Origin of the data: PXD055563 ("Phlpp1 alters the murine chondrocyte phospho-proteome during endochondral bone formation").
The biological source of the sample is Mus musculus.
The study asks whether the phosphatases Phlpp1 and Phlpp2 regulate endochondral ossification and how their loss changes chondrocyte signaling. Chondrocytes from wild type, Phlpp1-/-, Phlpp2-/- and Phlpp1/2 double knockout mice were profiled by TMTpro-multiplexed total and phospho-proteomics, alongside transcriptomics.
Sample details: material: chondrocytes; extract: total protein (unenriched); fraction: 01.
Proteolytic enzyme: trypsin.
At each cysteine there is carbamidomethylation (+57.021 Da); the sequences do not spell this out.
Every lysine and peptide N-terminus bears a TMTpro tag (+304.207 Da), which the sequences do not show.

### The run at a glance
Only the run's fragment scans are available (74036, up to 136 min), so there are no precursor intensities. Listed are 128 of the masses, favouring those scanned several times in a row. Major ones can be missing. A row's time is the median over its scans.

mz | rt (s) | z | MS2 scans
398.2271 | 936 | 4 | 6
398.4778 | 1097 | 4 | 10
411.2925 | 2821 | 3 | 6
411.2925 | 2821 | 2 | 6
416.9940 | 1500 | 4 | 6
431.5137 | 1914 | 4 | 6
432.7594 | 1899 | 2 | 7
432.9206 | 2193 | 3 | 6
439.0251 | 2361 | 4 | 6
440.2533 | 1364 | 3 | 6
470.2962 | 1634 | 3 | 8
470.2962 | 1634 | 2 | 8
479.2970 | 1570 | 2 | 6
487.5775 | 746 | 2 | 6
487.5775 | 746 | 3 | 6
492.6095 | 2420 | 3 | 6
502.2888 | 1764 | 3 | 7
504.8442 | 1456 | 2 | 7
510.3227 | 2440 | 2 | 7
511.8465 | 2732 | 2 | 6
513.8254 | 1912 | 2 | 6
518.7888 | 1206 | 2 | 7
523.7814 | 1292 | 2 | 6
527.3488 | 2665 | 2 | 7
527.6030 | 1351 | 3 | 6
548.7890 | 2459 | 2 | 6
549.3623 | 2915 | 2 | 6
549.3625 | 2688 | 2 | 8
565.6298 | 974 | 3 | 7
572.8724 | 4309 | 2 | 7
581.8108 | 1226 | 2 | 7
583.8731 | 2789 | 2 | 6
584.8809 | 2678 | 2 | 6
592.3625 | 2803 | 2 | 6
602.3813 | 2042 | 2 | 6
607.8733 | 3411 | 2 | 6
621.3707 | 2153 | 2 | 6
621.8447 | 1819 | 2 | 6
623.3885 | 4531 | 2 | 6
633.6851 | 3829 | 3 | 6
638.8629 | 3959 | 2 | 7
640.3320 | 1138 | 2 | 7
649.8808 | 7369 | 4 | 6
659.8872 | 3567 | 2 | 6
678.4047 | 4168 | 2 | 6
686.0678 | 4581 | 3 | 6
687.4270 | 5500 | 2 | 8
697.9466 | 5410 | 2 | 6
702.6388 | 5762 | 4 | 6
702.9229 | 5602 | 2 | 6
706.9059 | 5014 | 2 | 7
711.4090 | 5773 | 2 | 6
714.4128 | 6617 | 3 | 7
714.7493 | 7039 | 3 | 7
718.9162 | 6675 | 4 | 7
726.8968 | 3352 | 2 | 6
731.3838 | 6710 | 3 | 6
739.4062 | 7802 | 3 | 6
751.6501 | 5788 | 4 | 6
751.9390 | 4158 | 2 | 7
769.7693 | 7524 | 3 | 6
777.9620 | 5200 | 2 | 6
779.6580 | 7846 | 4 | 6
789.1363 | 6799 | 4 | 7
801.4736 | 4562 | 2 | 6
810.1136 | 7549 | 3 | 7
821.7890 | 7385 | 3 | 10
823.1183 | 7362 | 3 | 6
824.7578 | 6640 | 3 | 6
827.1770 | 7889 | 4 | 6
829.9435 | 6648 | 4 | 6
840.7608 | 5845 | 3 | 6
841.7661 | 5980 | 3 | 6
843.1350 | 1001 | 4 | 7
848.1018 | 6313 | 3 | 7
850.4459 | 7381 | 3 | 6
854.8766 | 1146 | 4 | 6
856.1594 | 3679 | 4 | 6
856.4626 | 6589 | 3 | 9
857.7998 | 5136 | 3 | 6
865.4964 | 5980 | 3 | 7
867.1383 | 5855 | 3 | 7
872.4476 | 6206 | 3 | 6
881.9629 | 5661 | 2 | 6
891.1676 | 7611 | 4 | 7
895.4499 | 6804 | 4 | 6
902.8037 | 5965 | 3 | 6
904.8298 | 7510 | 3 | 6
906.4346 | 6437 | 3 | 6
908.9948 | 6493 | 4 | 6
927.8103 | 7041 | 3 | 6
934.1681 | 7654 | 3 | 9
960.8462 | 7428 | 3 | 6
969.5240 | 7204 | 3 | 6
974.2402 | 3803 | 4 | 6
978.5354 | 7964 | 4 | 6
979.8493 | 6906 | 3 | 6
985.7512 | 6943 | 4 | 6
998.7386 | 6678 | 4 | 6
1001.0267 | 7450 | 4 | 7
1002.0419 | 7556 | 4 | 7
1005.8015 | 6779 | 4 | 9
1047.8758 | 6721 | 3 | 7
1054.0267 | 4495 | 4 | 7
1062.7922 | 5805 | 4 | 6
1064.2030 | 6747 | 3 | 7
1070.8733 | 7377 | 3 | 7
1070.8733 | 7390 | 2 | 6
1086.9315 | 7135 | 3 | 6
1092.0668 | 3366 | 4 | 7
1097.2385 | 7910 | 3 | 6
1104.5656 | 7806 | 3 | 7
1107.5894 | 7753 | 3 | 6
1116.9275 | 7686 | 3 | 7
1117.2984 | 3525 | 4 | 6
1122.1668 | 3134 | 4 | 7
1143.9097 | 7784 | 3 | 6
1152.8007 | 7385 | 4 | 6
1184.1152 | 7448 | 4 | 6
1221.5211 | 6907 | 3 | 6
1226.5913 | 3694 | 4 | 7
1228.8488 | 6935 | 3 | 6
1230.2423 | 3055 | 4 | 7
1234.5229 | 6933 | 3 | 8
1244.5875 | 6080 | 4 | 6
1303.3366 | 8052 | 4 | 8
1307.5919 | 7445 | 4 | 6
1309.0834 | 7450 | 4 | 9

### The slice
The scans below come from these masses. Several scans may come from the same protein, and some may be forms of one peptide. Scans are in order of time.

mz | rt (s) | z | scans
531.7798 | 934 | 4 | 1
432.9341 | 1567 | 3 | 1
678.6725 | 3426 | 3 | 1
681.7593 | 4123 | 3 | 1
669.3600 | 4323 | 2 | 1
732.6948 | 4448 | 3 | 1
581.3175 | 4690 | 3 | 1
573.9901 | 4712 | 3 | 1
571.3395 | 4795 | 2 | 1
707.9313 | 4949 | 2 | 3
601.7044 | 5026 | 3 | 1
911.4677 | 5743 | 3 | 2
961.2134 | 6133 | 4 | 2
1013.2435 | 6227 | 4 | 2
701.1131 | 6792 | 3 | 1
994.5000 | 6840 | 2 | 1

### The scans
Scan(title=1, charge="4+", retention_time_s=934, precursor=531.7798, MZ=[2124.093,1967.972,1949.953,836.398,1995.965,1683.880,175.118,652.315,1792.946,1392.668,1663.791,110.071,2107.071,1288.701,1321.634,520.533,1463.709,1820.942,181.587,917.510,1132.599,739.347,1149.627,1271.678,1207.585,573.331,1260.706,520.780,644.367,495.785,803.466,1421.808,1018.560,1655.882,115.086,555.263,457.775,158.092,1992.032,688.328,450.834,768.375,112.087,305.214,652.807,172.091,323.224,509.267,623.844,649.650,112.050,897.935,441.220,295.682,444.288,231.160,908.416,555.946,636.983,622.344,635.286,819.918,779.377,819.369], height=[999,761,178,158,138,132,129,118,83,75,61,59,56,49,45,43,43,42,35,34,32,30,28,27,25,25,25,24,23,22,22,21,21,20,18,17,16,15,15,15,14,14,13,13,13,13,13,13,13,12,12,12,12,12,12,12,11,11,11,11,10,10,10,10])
Assignments:
  2124.093 precursor
  836.398 y8
  1683.880 b14
  175.118 y1
  652.315 y6
  1792.946 a15
  1392.668 y13
  1663.791 y16
  110.071 Imm-H
  1288.701 b9
  1321.634 y12
  1463.709 y14
  1820.942 b15
  917.510 b6
  1132.599 b8
  739.347 y7
  1271.678 b9-NH3
  1207.585 y11
  573.331 b2-NH3
  1260.706 a9
  644.367 b3-NH3
  803.466 b5
  1018.560 b7
  1655.882 a14
  555.263 y5
  158.092 y1-NH3
  688.328 y13-NH3++
  112.087 Imm-R-NH3
  305.214 cleaved tag
  652.807 y12-NH3++
  441.220 y3
  295.682 b2++
  231.160 b1++
  635.286 y6-NH3
  819.369 y8-NH3
Putative IDs:
1. REAAANTNRPSPGGHER, 99%
Protein: Nuclear protein 1 (Nupr1, Q9WTK0)

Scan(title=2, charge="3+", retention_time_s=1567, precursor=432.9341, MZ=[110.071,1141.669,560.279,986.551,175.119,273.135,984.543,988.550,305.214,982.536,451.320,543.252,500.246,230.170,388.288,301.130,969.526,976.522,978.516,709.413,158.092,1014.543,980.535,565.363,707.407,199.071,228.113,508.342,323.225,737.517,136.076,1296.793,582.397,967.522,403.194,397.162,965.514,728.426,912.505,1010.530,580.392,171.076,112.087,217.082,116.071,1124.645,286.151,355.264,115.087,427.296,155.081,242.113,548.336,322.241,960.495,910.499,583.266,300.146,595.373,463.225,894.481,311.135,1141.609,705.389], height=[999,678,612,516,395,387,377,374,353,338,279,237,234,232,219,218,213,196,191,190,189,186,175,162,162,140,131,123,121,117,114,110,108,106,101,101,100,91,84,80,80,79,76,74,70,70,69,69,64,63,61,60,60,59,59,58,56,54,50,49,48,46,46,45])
Assignments:
  560.279 y6
  175.119 y1
  305.214 cleaved tag
  543.252 y6-NH3
  158.092 y1-NH3
  737.517 b1
  1296.793 precursor
  112.087 Imm-R-NH3
  155.081 y5+++
  463.225 y5
Putative IDs:
1. KPGSSGR, 90%
Protein: Dr1-associated corepressor (Drap1, Q9D6N5)

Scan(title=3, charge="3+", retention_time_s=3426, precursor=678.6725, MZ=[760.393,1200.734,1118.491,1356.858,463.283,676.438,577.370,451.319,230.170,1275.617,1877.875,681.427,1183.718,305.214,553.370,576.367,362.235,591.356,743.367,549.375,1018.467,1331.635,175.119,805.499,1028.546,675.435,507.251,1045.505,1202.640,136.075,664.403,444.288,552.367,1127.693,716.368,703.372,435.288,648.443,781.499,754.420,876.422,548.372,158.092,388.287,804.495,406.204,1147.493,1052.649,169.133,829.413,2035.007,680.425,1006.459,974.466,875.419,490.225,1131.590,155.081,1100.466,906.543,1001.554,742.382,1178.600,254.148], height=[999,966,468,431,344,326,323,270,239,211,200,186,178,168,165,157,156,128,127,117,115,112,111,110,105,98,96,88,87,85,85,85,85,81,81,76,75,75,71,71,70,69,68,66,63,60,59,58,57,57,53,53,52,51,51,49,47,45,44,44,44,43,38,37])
Assignments:
  760.393 y8
  305.214 cleaved tag
  591.356 b2-NH3
  743.367 y8-NH3
  1331.635 b8
  175.119 y1
  1028.546 b5
  507.251 y5
  136.075 Imm-Y
  703.372 y7
  754.420 b3-NH3
  158.092 y1-NH3
  406.204 y4
  1006.459 y10
  875.419 y9
  490.225 y5-NH3
  742.382 y8-H2O
  254.148 int GPV
Putative IDs:
1. RFYEQMN[Deamidated]GPVTSGSR, 99%
Protein: Elongation factor 1-delta (Eef1d, P57776)

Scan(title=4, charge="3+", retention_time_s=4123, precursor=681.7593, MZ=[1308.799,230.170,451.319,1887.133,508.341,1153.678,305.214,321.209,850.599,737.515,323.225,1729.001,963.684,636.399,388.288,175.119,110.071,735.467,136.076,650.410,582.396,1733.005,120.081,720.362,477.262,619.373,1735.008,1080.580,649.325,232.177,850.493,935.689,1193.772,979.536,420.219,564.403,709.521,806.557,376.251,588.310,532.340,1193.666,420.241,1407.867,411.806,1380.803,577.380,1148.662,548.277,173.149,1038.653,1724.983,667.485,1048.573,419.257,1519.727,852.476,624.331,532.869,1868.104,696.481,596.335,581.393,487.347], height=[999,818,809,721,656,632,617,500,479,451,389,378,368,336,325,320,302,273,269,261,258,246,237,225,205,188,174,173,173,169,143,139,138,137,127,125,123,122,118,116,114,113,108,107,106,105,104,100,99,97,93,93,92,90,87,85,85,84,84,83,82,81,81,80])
Assignments:
  1308.799 b6
  451.319 y1
  508.341 y2
  305.214 cleaved tag
  850.599 b2
  737.515 b1
  963.684 b3
  636.399 y3
  735.467 y4
  619.373 y3-NH3
  1080.580 y7
  850.493 y5
  935.689 a3
  1193.772 b5
  979.536 y6
  709.521 a1
  1193.666 y8
  1407.867 b7
  532.869 b4++
Putative IDs:
1. KLITEDVQGK, 99%
Protein: Small ribosomal subunit protein eS1 (Rps3a, P97351)

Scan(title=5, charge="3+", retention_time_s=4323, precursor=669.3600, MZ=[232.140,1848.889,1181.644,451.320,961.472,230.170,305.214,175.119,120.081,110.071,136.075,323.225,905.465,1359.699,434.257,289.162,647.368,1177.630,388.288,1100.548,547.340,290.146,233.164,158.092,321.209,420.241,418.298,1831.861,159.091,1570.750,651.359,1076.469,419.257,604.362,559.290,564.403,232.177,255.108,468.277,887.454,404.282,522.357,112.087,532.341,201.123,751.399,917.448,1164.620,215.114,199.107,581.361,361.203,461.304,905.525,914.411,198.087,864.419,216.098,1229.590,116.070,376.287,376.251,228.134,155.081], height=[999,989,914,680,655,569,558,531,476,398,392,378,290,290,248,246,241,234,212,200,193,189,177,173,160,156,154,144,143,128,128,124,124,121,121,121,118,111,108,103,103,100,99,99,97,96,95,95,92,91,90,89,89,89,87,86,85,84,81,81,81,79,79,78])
Assignments:
  961.472 y8
  305.214 cleaved tag
  175.119 y1
  136.075 Imm-Y
  1359.699 y11
  289.162 y2
  647.368 b3
  1100.548 y9-NH3
  158.092 y1-NH3
  419.257 b1
  559.290 y9++
  112.087 Imm-R-NH3
  532.341 b2
  864.419 y7
  1229.590 y10-NH3
Putative IDs:
1. NLDIERPTYTN[Ammonia-loss]LNR, 45%
2. NLDIERPTYTNLN[Ammonia-loss]R, 30%
Protein: Tubulin alpha-1B chain (Tuba1b, P05213) (or a close relative), if the peptide is right

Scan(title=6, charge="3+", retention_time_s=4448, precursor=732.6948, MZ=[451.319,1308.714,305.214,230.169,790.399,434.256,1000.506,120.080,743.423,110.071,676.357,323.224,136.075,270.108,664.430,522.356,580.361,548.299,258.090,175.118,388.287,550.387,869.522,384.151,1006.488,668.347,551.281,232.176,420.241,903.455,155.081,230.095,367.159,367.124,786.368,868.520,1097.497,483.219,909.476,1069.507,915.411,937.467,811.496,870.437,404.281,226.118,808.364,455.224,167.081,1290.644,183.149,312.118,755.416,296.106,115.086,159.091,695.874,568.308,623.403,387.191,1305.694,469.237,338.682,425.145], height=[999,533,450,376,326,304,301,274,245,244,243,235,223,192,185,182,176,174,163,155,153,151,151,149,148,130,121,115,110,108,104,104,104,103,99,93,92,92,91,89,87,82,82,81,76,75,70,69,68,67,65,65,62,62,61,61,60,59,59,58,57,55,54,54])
Assignments:
  451.319 y1
  305.214 cleaved tag
  790.399 b4
  434.256 b1
  1000.506 y5
  120.080 Imm-F
  743.423 y3
  676.357 b3
  136.075 Imm-Y
  580.361 y2
  548.299 b2
  903.455 y4
  1097.497 b6
  909.476 a5
  1069.507 a6
  937.467 b5
Putative IDs:
1. ENQNFCVPCYEK, 99%
Protein: Four and a half LIM domains protein 2 (Fhl2, O70433)

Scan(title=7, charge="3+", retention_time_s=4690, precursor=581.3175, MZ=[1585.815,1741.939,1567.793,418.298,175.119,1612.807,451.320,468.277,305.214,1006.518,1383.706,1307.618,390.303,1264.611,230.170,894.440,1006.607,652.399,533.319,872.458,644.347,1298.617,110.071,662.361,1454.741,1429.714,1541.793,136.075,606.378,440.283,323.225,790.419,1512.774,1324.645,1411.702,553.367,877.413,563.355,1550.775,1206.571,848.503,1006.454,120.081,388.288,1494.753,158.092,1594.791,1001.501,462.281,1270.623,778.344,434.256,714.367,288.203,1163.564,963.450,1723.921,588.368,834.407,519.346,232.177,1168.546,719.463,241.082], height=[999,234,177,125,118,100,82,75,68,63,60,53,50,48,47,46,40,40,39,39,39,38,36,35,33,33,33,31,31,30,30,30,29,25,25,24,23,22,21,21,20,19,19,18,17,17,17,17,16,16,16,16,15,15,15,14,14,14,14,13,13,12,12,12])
Assignments:
  1741.939 precursor
  418.298 b1
  175.119 y1
  305.214 cleaved tag
  1307.618 y11-NH3
  390.303 a1
  872.458 y7
  644.347 y5
  1454.741 b10
  606.378 b3
  1324.645 y11
  1206.571 y10-NH3
  1006.454 y8-NH3
  158.092 y1-NH3
  288.203 y2
  588.368 b3-H2O
  519.346 b2
  719.463 b4
Putative IDs:
1. ITSLEVENQNLR + a sodium ion in place of a proton (+21.982 Da) (site open), 90%
Protein: Elongation factor 1-delta (Eef1d, P57776)

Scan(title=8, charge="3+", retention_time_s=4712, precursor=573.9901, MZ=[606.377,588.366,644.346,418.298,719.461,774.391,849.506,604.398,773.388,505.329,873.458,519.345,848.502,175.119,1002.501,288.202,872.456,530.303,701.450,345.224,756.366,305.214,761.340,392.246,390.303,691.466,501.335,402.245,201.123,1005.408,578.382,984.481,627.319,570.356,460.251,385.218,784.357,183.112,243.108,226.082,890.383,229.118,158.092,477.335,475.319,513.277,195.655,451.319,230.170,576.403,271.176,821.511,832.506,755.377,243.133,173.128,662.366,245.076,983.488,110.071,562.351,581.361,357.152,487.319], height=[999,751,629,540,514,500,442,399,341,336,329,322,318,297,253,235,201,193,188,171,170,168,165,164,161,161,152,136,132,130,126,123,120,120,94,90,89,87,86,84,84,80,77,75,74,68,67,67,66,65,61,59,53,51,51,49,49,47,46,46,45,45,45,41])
Against scan 7, the neutral mass is about 21.98 Da lighter. Shared peaks include that scan's b1, b2, b3, b4, y1, y2, y5 and y7.
Assignments:
  606.377 b3
  588.366 b3-H2O
  644.346 y5
  418.298 b1
  719.461 b4
  773.388 y6
  519.345 b2
  848.502 b5
  175.119 y1
  288.202 y2
  872.456 y7
  530.303 y4
  701.450 b4-H2O
  756.366 y6-NH3
  305.214 cleaved tag
  390.303 a1
  691.466 a4
  501.335 b2-H2O
  402.245 y3
  201.123 int SL
  578.382 a3
  984.481 y8-NH3
  627.319 y5-NH3
  385.218 y3-NH3
  183.112 int SL-H2O
  243.108 int NQ
  229.118 int EV
  158.092 y1-NH3
  513.277 y4-NH3
  271.176 y2-NH3
  755.377 y6-H2O
  243.133 int LE
  173.128 int SL-CO
  983.488 y8-H2O
  357.152 int NQN
Putative IDs:
1. ITSLEVENQNLR, 99%
Protein: Elongation factor 1-delta (Eef1d, P57776)

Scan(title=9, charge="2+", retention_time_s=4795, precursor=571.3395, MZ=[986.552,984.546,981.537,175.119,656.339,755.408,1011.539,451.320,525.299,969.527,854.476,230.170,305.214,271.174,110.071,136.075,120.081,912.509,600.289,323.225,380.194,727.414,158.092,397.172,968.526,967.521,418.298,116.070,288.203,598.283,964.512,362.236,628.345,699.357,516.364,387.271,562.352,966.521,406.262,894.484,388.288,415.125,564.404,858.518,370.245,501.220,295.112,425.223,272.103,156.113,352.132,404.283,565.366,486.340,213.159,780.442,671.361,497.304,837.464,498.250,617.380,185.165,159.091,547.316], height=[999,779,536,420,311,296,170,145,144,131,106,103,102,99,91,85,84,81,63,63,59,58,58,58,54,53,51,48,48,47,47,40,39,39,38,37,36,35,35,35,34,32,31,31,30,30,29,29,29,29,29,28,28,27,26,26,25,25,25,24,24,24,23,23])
Assignments:
  175.119 y1
  656.339 b3
  755.408 b4
  525.299 b2
  854.476 b5
  305.214 cleaved tag
  271.174 y2-NH3
  136.075 Imm-Y
  727.414 a4
  158.092 y1-NH3
  288.203 y2
  362.236 b1
  628.345 a3
  387.271 y3
  370.245 y3-NH3
  486.340 y4
  780.442 y6
  497.304 a2
  617.380 y5
Putative IDs:
1. GYMVVLR, 99%
Protein: Cytochrome b-245 chaperone 1 (Cybc1, Q3TYS2)

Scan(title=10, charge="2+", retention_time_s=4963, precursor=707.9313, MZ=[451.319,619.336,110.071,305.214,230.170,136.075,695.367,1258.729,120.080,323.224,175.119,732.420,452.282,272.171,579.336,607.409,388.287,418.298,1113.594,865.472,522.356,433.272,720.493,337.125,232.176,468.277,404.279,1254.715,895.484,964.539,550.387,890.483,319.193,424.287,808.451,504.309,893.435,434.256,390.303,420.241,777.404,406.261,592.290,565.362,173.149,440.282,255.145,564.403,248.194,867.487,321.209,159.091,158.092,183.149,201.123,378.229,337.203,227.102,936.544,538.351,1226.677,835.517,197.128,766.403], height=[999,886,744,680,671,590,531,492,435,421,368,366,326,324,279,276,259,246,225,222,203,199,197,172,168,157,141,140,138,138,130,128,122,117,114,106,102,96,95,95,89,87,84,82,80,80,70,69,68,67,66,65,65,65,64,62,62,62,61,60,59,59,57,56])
Assignments:
  451.319 y1
  305.214 cleaved tag
  695.367 b3
  120.080 Imm-F
  452.282 b1
  607.409 y3
  865.472 b5
  720.493 y4
  964.539 b6
  550.387 y2
  424.287 a1
  808.451 b4
  936.544 a6
  835.517 y5
Putative IDs:
1. FQDLGVK, 99%
Protein: Septin-9 (Septin9, Q80UG5)

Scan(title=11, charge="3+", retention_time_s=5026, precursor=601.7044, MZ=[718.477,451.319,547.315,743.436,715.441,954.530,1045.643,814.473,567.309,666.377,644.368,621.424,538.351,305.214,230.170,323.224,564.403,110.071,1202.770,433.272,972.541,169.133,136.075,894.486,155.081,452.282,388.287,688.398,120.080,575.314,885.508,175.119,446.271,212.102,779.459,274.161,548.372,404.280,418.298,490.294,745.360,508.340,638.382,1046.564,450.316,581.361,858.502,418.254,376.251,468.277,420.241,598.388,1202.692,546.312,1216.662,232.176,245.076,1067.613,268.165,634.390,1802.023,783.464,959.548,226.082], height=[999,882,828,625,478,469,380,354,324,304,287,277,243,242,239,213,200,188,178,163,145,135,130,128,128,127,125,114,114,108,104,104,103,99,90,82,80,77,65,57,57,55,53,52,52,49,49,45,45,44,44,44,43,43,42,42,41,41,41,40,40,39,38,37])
Assignments:
  718.477 y4
  451.319 y1
  547.315 b3
  743.436 b5
  715.441 a5
  954.530 b8-H2O
  814.473 b6
  644.368 b4
  621.424 y3
  305.214 cleaved tag
  564.403 y2
  433.272 b1
  972.541 b8
  155.081 int GP
  885.508 b7
  212.102 int GGP
  490.294 b2
  1067.613 b9-H2O
  268.165 int PVA
Putative IDs:
1. QGGPVAASIPGIK, 99%
Protein: R3H and coiled-coil domain-containing protein 1 (R3hcc1, Q8BSI6)

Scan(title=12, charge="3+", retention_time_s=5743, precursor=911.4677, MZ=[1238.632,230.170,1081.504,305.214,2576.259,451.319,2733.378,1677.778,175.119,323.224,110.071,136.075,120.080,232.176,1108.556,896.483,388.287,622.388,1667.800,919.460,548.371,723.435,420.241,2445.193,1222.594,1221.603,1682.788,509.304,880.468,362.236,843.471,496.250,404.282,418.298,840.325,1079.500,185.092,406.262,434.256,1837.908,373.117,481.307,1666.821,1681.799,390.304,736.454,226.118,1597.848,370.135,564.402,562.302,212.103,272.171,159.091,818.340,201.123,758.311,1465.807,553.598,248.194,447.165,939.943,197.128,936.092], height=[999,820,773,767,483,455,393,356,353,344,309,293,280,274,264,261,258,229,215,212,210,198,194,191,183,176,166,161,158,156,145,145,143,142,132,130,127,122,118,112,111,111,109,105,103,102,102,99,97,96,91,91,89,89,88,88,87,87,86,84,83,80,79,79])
Assignments:
  1238.632 b8
  305.214 cleaved tag
  120.080 Imm-F
  1108.556 y7
  896.483 y5
  622.388 b3
  723.435 b4
  1221.603 b8-NH3
  509.304 b2
  362.236 b1
  373.117 int CPD
  481.307 a2
  736.454 y4
  562.302 b7++
Putative IDs:
1. GFLTERDDILCPDCGKDI, 99%
Protein: Four and a half LIM domains protein 2 (Fhl2, O70433)

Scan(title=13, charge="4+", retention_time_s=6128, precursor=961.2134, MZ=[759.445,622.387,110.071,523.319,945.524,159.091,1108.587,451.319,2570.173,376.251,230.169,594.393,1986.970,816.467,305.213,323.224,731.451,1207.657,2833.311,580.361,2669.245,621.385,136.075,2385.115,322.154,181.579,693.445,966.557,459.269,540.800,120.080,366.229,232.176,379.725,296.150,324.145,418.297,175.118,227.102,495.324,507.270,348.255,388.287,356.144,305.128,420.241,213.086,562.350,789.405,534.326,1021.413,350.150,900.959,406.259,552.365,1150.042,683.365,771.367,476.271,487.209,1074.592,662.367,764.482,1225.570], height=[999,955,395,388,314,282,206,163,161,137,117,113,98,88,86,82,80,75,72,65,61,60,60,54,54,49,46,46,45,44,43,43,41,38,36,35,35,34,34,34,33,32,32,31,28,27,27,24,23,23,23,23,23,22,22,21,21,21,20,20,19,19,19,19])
Assignments:
  759.445 b4
  622.387 b3
  110.071 Imm-H
  523.319 b2
  945.524 b5
  159.091 Imm-W
  1108.587 b6
  451.319 y1
  376.251 b1
  594.393 a3
  1986.970 y15
  305.213 cleaved tag
  731.451 a4
  1207.657 b7
  2833.311 y23-CH4SO
  580.361 y2
  136.075 Imm-Y
  2385.115 y19-CH4SO
  322.154 int WY-CO
  693.445 y3
  966.557 y6
  120.080 Imm-F
  296.150 int HW-CO
  324.145 int HW
  495.324 a2
  348.255 a1
  562.350 y2-H2O
  350.150 int WY
  900.959 y13++
  487.209 int HWY
  764.482 y4
Putative IDs:
1. AFVHWYVGEGM[Oxidation]EEGEFSEAREDMAALEK, 99%
Protein: Tubulin alpha-1B chain (Tuba1b, P05213) (or a close relative)

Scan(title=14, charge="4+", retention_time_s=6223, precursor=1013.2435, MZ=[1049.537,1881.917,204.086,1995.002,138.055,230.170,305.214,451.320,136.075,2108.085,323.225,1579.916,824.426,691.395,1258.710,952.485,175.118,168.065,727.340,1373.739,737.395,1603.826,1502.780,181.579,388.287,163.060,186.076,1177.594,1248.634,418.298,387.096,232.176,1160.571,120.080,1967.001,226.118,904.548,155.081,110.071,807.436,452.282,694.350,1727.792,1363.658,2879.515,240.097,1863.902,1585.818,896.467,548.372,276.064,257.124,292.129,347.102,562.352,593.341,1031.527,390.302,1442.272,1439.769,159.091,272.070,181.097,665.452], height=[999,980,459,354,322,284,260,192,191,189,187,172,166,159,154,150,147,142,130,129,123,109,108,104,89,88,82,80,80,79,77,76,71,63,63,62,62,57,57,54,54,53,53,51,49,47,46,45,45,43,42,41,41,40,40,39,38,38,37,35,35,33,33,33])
Assignments:
  1049.537 y11
  1881.917 b10
  1995.002 b11
  305.214 cleaved tag
  136.075 Imm-Y
  2108.085 b12
  824.426 y8
  1258.710 b5
  952.485 y10
  175.118 y1
  727.340 b3
  1373.739 b6
  737.395 y7
  1603.826 b8
  1502.780 b7
  1177.594 y12
  1248.634 y13
  1160.571 y12-NH3
  120.080 Imm-F
  1967.001 a11
  226.118 int QP
  155.081 int PG
  807.436 int CDVK
  452.282 b1
  1363.658 y14
  1863.902 b10-H2O
  1585.818 b8-H2O
  276.064 int CD
  257.124 int QQ
  292.129 int YQ
  347.102 int CDA
  593.341 y5
  1031.527 y11-H2O
Putative IDs:
1. FCDVKDETYDLLYQQCDAQPGASGSGVYVR, 99%
Protein: Serine protease 23 (Prss23, Q9D6X6)

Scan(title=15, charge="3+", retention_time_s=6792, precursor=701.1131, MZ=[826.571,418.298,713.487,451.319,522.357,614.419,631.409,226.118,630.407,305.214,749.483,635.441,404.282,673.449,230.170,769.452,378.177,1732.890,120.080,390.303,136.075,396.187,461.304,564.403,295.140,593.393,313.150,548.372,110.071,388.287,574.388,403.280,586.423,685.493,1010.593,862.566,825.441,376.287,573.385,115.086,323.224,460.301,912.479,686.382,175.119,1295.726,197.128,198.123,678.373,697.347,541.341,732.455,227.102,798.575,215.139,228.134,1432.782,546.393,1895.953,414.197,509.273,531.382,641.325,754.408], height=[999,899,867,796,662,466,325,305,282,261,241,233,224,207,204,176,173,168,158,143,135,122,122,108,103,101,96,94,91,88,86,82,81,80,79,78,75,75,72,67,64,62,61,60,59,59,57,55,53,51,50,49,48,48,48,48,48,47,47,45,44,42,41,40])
Assignments:
  826.571 b5
  418.298 b1
  713.487 b4
  451.319 y1
  522.357 y2
  614.419 b3
  226.118 int PQ
  305.214 cleaved tag
  749.483 y4
  635.441 y3
  390.303 a1
  295.140 int PQS-H2O
  313.150 int PQS
  586.423 a3
  685.493 a4
  862.566 y5
  197.128 int PV
  198.123 int PQ-CO
  732.455 y4-NH3
  798.575 a5
  215.139 int TL
  228.134 int LN
  414.197 int PQST
  641.325 int PQSTLN
Putative IDs:
1. LPVVLPQSTLNLAK, 99%
Protein: Serine protease 23 (Prss23, Q9D6X6)

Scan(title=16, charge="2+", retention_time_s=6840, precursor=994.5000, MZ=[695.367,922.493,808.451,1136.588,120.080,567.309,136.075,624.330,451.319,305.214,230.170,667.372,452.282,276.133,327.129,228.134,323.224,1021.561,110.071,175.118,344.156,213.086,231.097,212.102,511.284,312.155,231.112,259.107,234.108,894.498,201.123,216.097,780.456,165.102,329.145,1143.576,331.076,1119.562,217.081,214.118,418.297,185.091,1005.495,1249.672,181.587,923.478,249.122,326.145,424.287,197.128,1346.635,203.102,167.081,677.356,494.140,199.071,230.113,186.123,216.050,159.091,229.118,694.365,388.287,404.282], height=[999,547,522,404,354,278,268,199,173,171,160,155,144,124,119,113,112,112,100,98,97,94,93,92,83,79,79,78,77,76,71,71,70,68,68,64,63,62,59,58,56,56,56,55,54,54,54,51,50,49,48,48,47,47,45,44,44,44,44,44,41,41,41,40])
Assignments:
  695.367 b4
  922.493 b6
  808.451 b5
  1136.588 b8
  120.080 Imm-F
  567.309 b2
  624.330 b3
  305.214 cleaved tag
  667.372 a4
  452.282 b1
  276.133 int FQ
  228.134 int LN
  1021.561 b7
  344.156 y3-H2O
  213.086 int TE-H2O
  231.097 int TE
  212.102 int QT-H2O
  234.108 y2
  894.498 a6
  201.123 int DL-CO
  216.097 y2-H2O
  780.456 a5
  329.145 int NVD
  1119.562 b8-NH3
  217.081 y2-NH3
  214.118 int NV
  1249.672 b9
  424.287 a1
  203.102 int TE-CO
  677.356 b4-H2O
  230.113 int QT
  186.123 int NV-CO
  229.118 int DL
Putative IDs:
1. FDGALNVDLTEFQTN, 99%
Protein: Tubulin alpha-1B chain (Tuba1b, P05213) (or a close relative)

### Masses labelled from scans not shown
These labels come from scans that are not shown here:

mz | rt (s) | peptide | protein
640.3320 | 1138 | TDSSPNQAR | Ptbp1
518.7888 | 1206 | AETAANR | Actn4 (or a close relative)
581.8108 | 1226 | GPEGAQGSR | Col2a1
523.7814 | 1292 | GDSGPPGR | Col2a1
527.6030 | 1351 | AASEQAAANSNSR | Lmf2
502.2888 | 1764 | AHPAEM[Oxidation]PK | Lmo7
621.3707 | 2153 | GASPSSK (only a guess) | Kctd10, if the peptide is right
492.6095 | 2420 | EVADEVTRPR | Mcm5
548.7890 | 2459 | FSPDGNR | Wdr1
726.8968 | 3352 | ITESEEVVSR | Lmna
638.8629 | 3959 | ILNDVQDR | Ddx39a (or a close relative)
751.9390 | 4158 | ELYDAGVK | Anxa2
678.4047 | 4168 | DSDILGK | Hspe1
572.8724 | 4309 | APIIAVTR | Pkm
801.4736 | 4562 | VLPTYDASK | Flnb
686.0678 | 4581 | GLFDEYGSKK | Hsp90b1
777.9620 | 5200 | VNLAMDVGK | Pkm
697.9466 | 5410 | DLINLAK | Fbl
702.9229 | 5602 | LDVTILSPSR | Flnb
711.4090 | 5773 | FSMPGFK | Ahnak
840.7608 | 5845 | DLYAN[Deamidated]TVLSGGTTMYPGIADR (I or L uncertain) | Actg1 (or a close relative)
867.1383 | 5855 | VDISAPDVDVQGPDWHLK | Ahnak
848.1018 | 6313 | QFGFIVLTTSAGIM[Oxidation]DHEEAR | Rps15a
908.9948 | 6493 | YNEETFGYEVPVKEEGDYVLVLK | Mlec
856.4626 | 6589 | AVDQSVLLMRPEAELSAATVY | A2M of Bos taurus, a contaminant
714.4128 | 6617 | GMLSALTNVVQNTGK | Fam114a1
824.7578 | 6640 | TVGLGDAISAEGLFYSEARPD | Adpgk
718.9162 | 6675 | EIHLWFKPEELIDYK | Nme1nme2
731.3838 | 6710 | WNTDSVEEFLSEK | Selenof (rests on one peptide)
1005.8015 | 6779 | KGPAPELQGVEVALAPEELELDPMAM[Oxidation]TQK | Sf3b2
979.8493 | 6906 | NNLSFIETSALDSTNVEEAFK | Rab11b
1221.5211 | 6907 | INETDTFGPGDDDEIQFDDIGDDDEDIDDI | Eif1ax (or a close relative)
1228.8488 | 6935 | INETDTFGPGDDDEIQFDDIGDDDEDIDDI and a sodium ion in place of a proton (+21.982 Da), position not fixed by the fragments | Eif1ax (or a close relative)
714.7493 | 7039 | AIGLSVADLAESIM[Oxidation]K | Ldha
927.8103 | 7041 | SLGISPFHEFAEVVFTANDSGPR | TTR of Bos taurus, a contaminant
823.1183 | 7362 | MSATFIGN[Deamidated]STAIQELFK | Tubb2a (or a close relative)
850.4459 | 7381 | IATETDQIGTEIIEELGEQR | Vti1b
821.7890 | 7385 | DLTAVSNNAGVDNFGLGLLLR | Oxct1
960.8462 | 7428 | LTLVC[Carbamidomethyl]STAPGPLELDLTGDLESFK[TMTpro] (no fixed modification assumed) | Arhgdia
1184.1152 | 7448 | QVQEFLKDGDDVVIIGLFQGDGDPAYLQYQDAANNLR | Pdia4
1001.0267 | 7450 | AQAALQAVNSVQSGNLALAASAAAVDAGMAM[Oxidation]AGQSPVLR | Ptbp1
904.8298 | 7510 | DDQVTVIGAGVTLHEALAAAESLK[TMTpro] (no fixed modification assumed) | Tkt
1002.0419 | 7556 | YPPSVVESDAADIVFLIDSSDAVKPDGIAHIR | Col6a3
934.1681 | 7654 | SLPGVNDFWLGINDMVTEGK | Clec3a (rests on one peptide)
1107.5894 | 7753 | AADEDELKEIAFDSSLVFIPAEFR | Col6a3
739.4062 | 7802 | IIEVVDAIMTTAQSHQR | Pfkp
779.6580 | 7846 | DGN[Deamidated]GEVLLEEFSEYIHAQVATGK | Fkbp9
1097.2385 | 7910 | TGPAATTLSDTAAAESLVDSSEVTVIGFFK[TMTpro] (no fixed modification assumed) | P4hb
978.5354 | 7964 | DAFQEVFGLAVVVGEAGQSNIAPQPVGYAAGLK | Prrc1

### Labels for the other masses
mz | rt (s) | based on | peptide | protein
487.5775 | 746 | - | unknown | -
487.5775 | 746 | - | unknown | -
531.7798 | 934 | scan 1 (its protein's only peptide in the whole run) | REAAANTNRPSPGGHER | Nupr1 (rests on one peptide)
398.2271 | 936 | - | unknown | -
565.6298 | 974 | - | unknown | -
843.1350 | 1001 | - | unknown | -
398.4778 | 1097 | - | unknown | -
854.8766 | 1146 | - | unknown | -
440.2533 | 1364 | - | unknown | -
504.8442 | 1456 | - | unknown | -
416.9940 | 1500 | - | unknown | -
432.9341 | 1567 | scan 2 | KPGSSGR | Drap1
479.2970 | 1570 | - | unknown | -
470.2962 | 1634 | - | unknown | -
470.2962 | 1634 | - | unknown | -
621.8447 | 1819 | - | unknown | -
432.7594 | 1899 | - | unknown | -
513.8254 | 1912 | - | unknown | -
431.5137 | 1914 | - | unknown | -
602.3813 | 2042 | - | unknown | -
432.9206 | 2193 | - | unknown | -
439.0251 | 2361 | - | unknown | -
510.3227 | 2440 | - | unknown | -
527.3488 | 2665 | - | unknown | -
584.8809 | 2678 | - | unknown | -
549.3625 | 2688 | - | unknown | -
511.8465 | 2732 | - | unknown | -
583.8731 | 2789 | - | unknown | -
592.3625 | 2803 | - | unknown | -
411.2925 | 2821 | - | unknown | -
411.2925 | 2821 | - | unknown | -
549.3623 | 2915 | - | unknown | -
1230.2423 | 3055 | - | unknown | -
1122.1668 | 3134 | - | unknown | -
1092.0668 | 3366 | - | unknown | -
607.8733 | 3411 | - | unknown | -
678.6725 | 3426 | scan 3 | RFYEQMN[Deamidated]GPVTSGSR | Eef1d
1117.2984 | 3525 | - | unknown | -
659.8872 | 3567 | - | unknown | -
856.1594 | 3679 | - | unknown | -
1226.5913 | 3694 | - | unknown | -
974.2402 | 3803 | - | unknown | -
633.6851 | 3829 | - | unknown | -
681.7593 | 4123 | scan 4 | KLITEDVQGK | Rps3a
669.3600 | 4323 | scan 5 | NLDIERPTYTN[Ammonia-loss]LNR (only a guess) | Tuba1b (or a close relative), if the peptide is right
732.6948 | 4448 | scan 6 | ENQNFCVPCYEK | Fhl2
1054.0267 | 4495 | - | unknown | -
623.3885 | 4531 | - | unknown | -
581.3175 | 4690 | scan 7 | ITSLEVENQNLR + a sodium ion in place of a proton (+21.982 Da) (site open) | Eef1d
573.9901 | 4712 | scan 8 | ITSLEVENQNLR | Eef1d
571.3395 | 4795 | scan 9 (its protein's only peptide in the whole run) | GYMVVLR | Cybc1 (rests on one peptide)
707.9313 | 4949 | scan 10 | FQDLGVK | Septin9
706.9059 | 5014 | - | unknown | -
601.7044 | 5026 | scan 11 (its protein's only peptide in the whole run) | QGGPVAASIPGIK | R3hcc1 (rests on one peptide)
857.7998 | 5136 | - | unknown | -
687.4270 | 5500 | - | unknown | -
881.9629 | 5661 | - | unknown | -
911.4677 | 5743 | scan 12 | GFLTERDDILCPDCGKDI | Fhl2
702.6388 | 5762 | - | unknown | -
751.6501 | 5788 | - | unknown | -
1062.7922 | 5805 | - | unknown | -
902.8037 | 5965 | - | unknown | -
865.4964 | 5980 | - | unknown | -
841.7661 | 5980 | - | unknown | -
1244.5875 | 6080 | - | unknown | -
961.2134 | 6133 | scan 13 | AFVHWYVGEGM[Oxidation]EEGEFSEAREDMAALEK | Tuba1b (or a close relative)
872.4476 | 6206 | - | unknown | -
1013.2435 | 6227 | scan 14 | FCDVKDETYDLLYQQCDAQPGASGSGVYVR | Prss23
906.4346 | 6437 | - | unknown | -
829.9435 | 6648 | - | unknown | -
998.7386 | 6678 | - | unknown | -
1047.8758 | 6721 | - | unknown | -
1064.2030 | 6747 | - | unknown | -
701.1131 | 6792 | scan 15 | LPVVLPQSTLNLAK | Prss23
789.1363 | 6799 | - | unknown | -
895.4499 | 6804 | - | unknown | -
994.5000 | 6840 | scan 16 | FDGALNVDLTEFQTN | Tuba1b (or a close relative)
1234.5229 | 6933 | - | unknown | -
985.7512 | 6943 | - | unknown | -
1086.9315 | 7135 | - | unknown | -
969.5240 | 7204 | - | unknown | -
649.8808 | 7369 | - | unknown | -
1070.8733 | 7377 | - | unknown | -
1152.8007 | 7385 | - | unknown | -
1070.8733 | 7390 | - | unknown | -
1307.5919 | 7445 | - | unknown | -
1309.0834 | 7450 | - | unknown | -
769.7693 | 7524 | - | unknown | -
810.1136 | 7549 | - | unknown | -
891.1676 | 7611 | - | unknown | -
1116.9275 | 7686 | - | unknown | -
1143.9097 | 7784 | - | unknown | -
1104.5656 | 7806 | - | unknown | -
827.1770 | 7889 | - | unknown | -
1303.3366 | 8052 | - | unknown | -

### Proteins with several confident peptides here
- Scans 3, 7 and 8: 2 peptides of Elongation factor 1-delta (Eef1d, P57776). These scans cover residues 24-38 and 84-95 of its 281 residues.
- Scans 6 and 12: 2 peptides of Four and a half LIM domains protein 2 (Fhl2, O70433). These scans cover residues 145-156 and 262-279 of its 279 residues.
- Scans 13 and 16: 2 peptides of Tubulin alpha-1B chain (Tuba1b, P05213). These scans cover residues 244-258 and 403-430 of its 451 residues. Each could also come from a close relative. Scan 5 may belong here too.
- Scans 14 and 15: 2 peptides of Serine protease 23 (Prss23, Q9D6X6). These scans cover residues 36-49 and 293-322 of its 382 residues.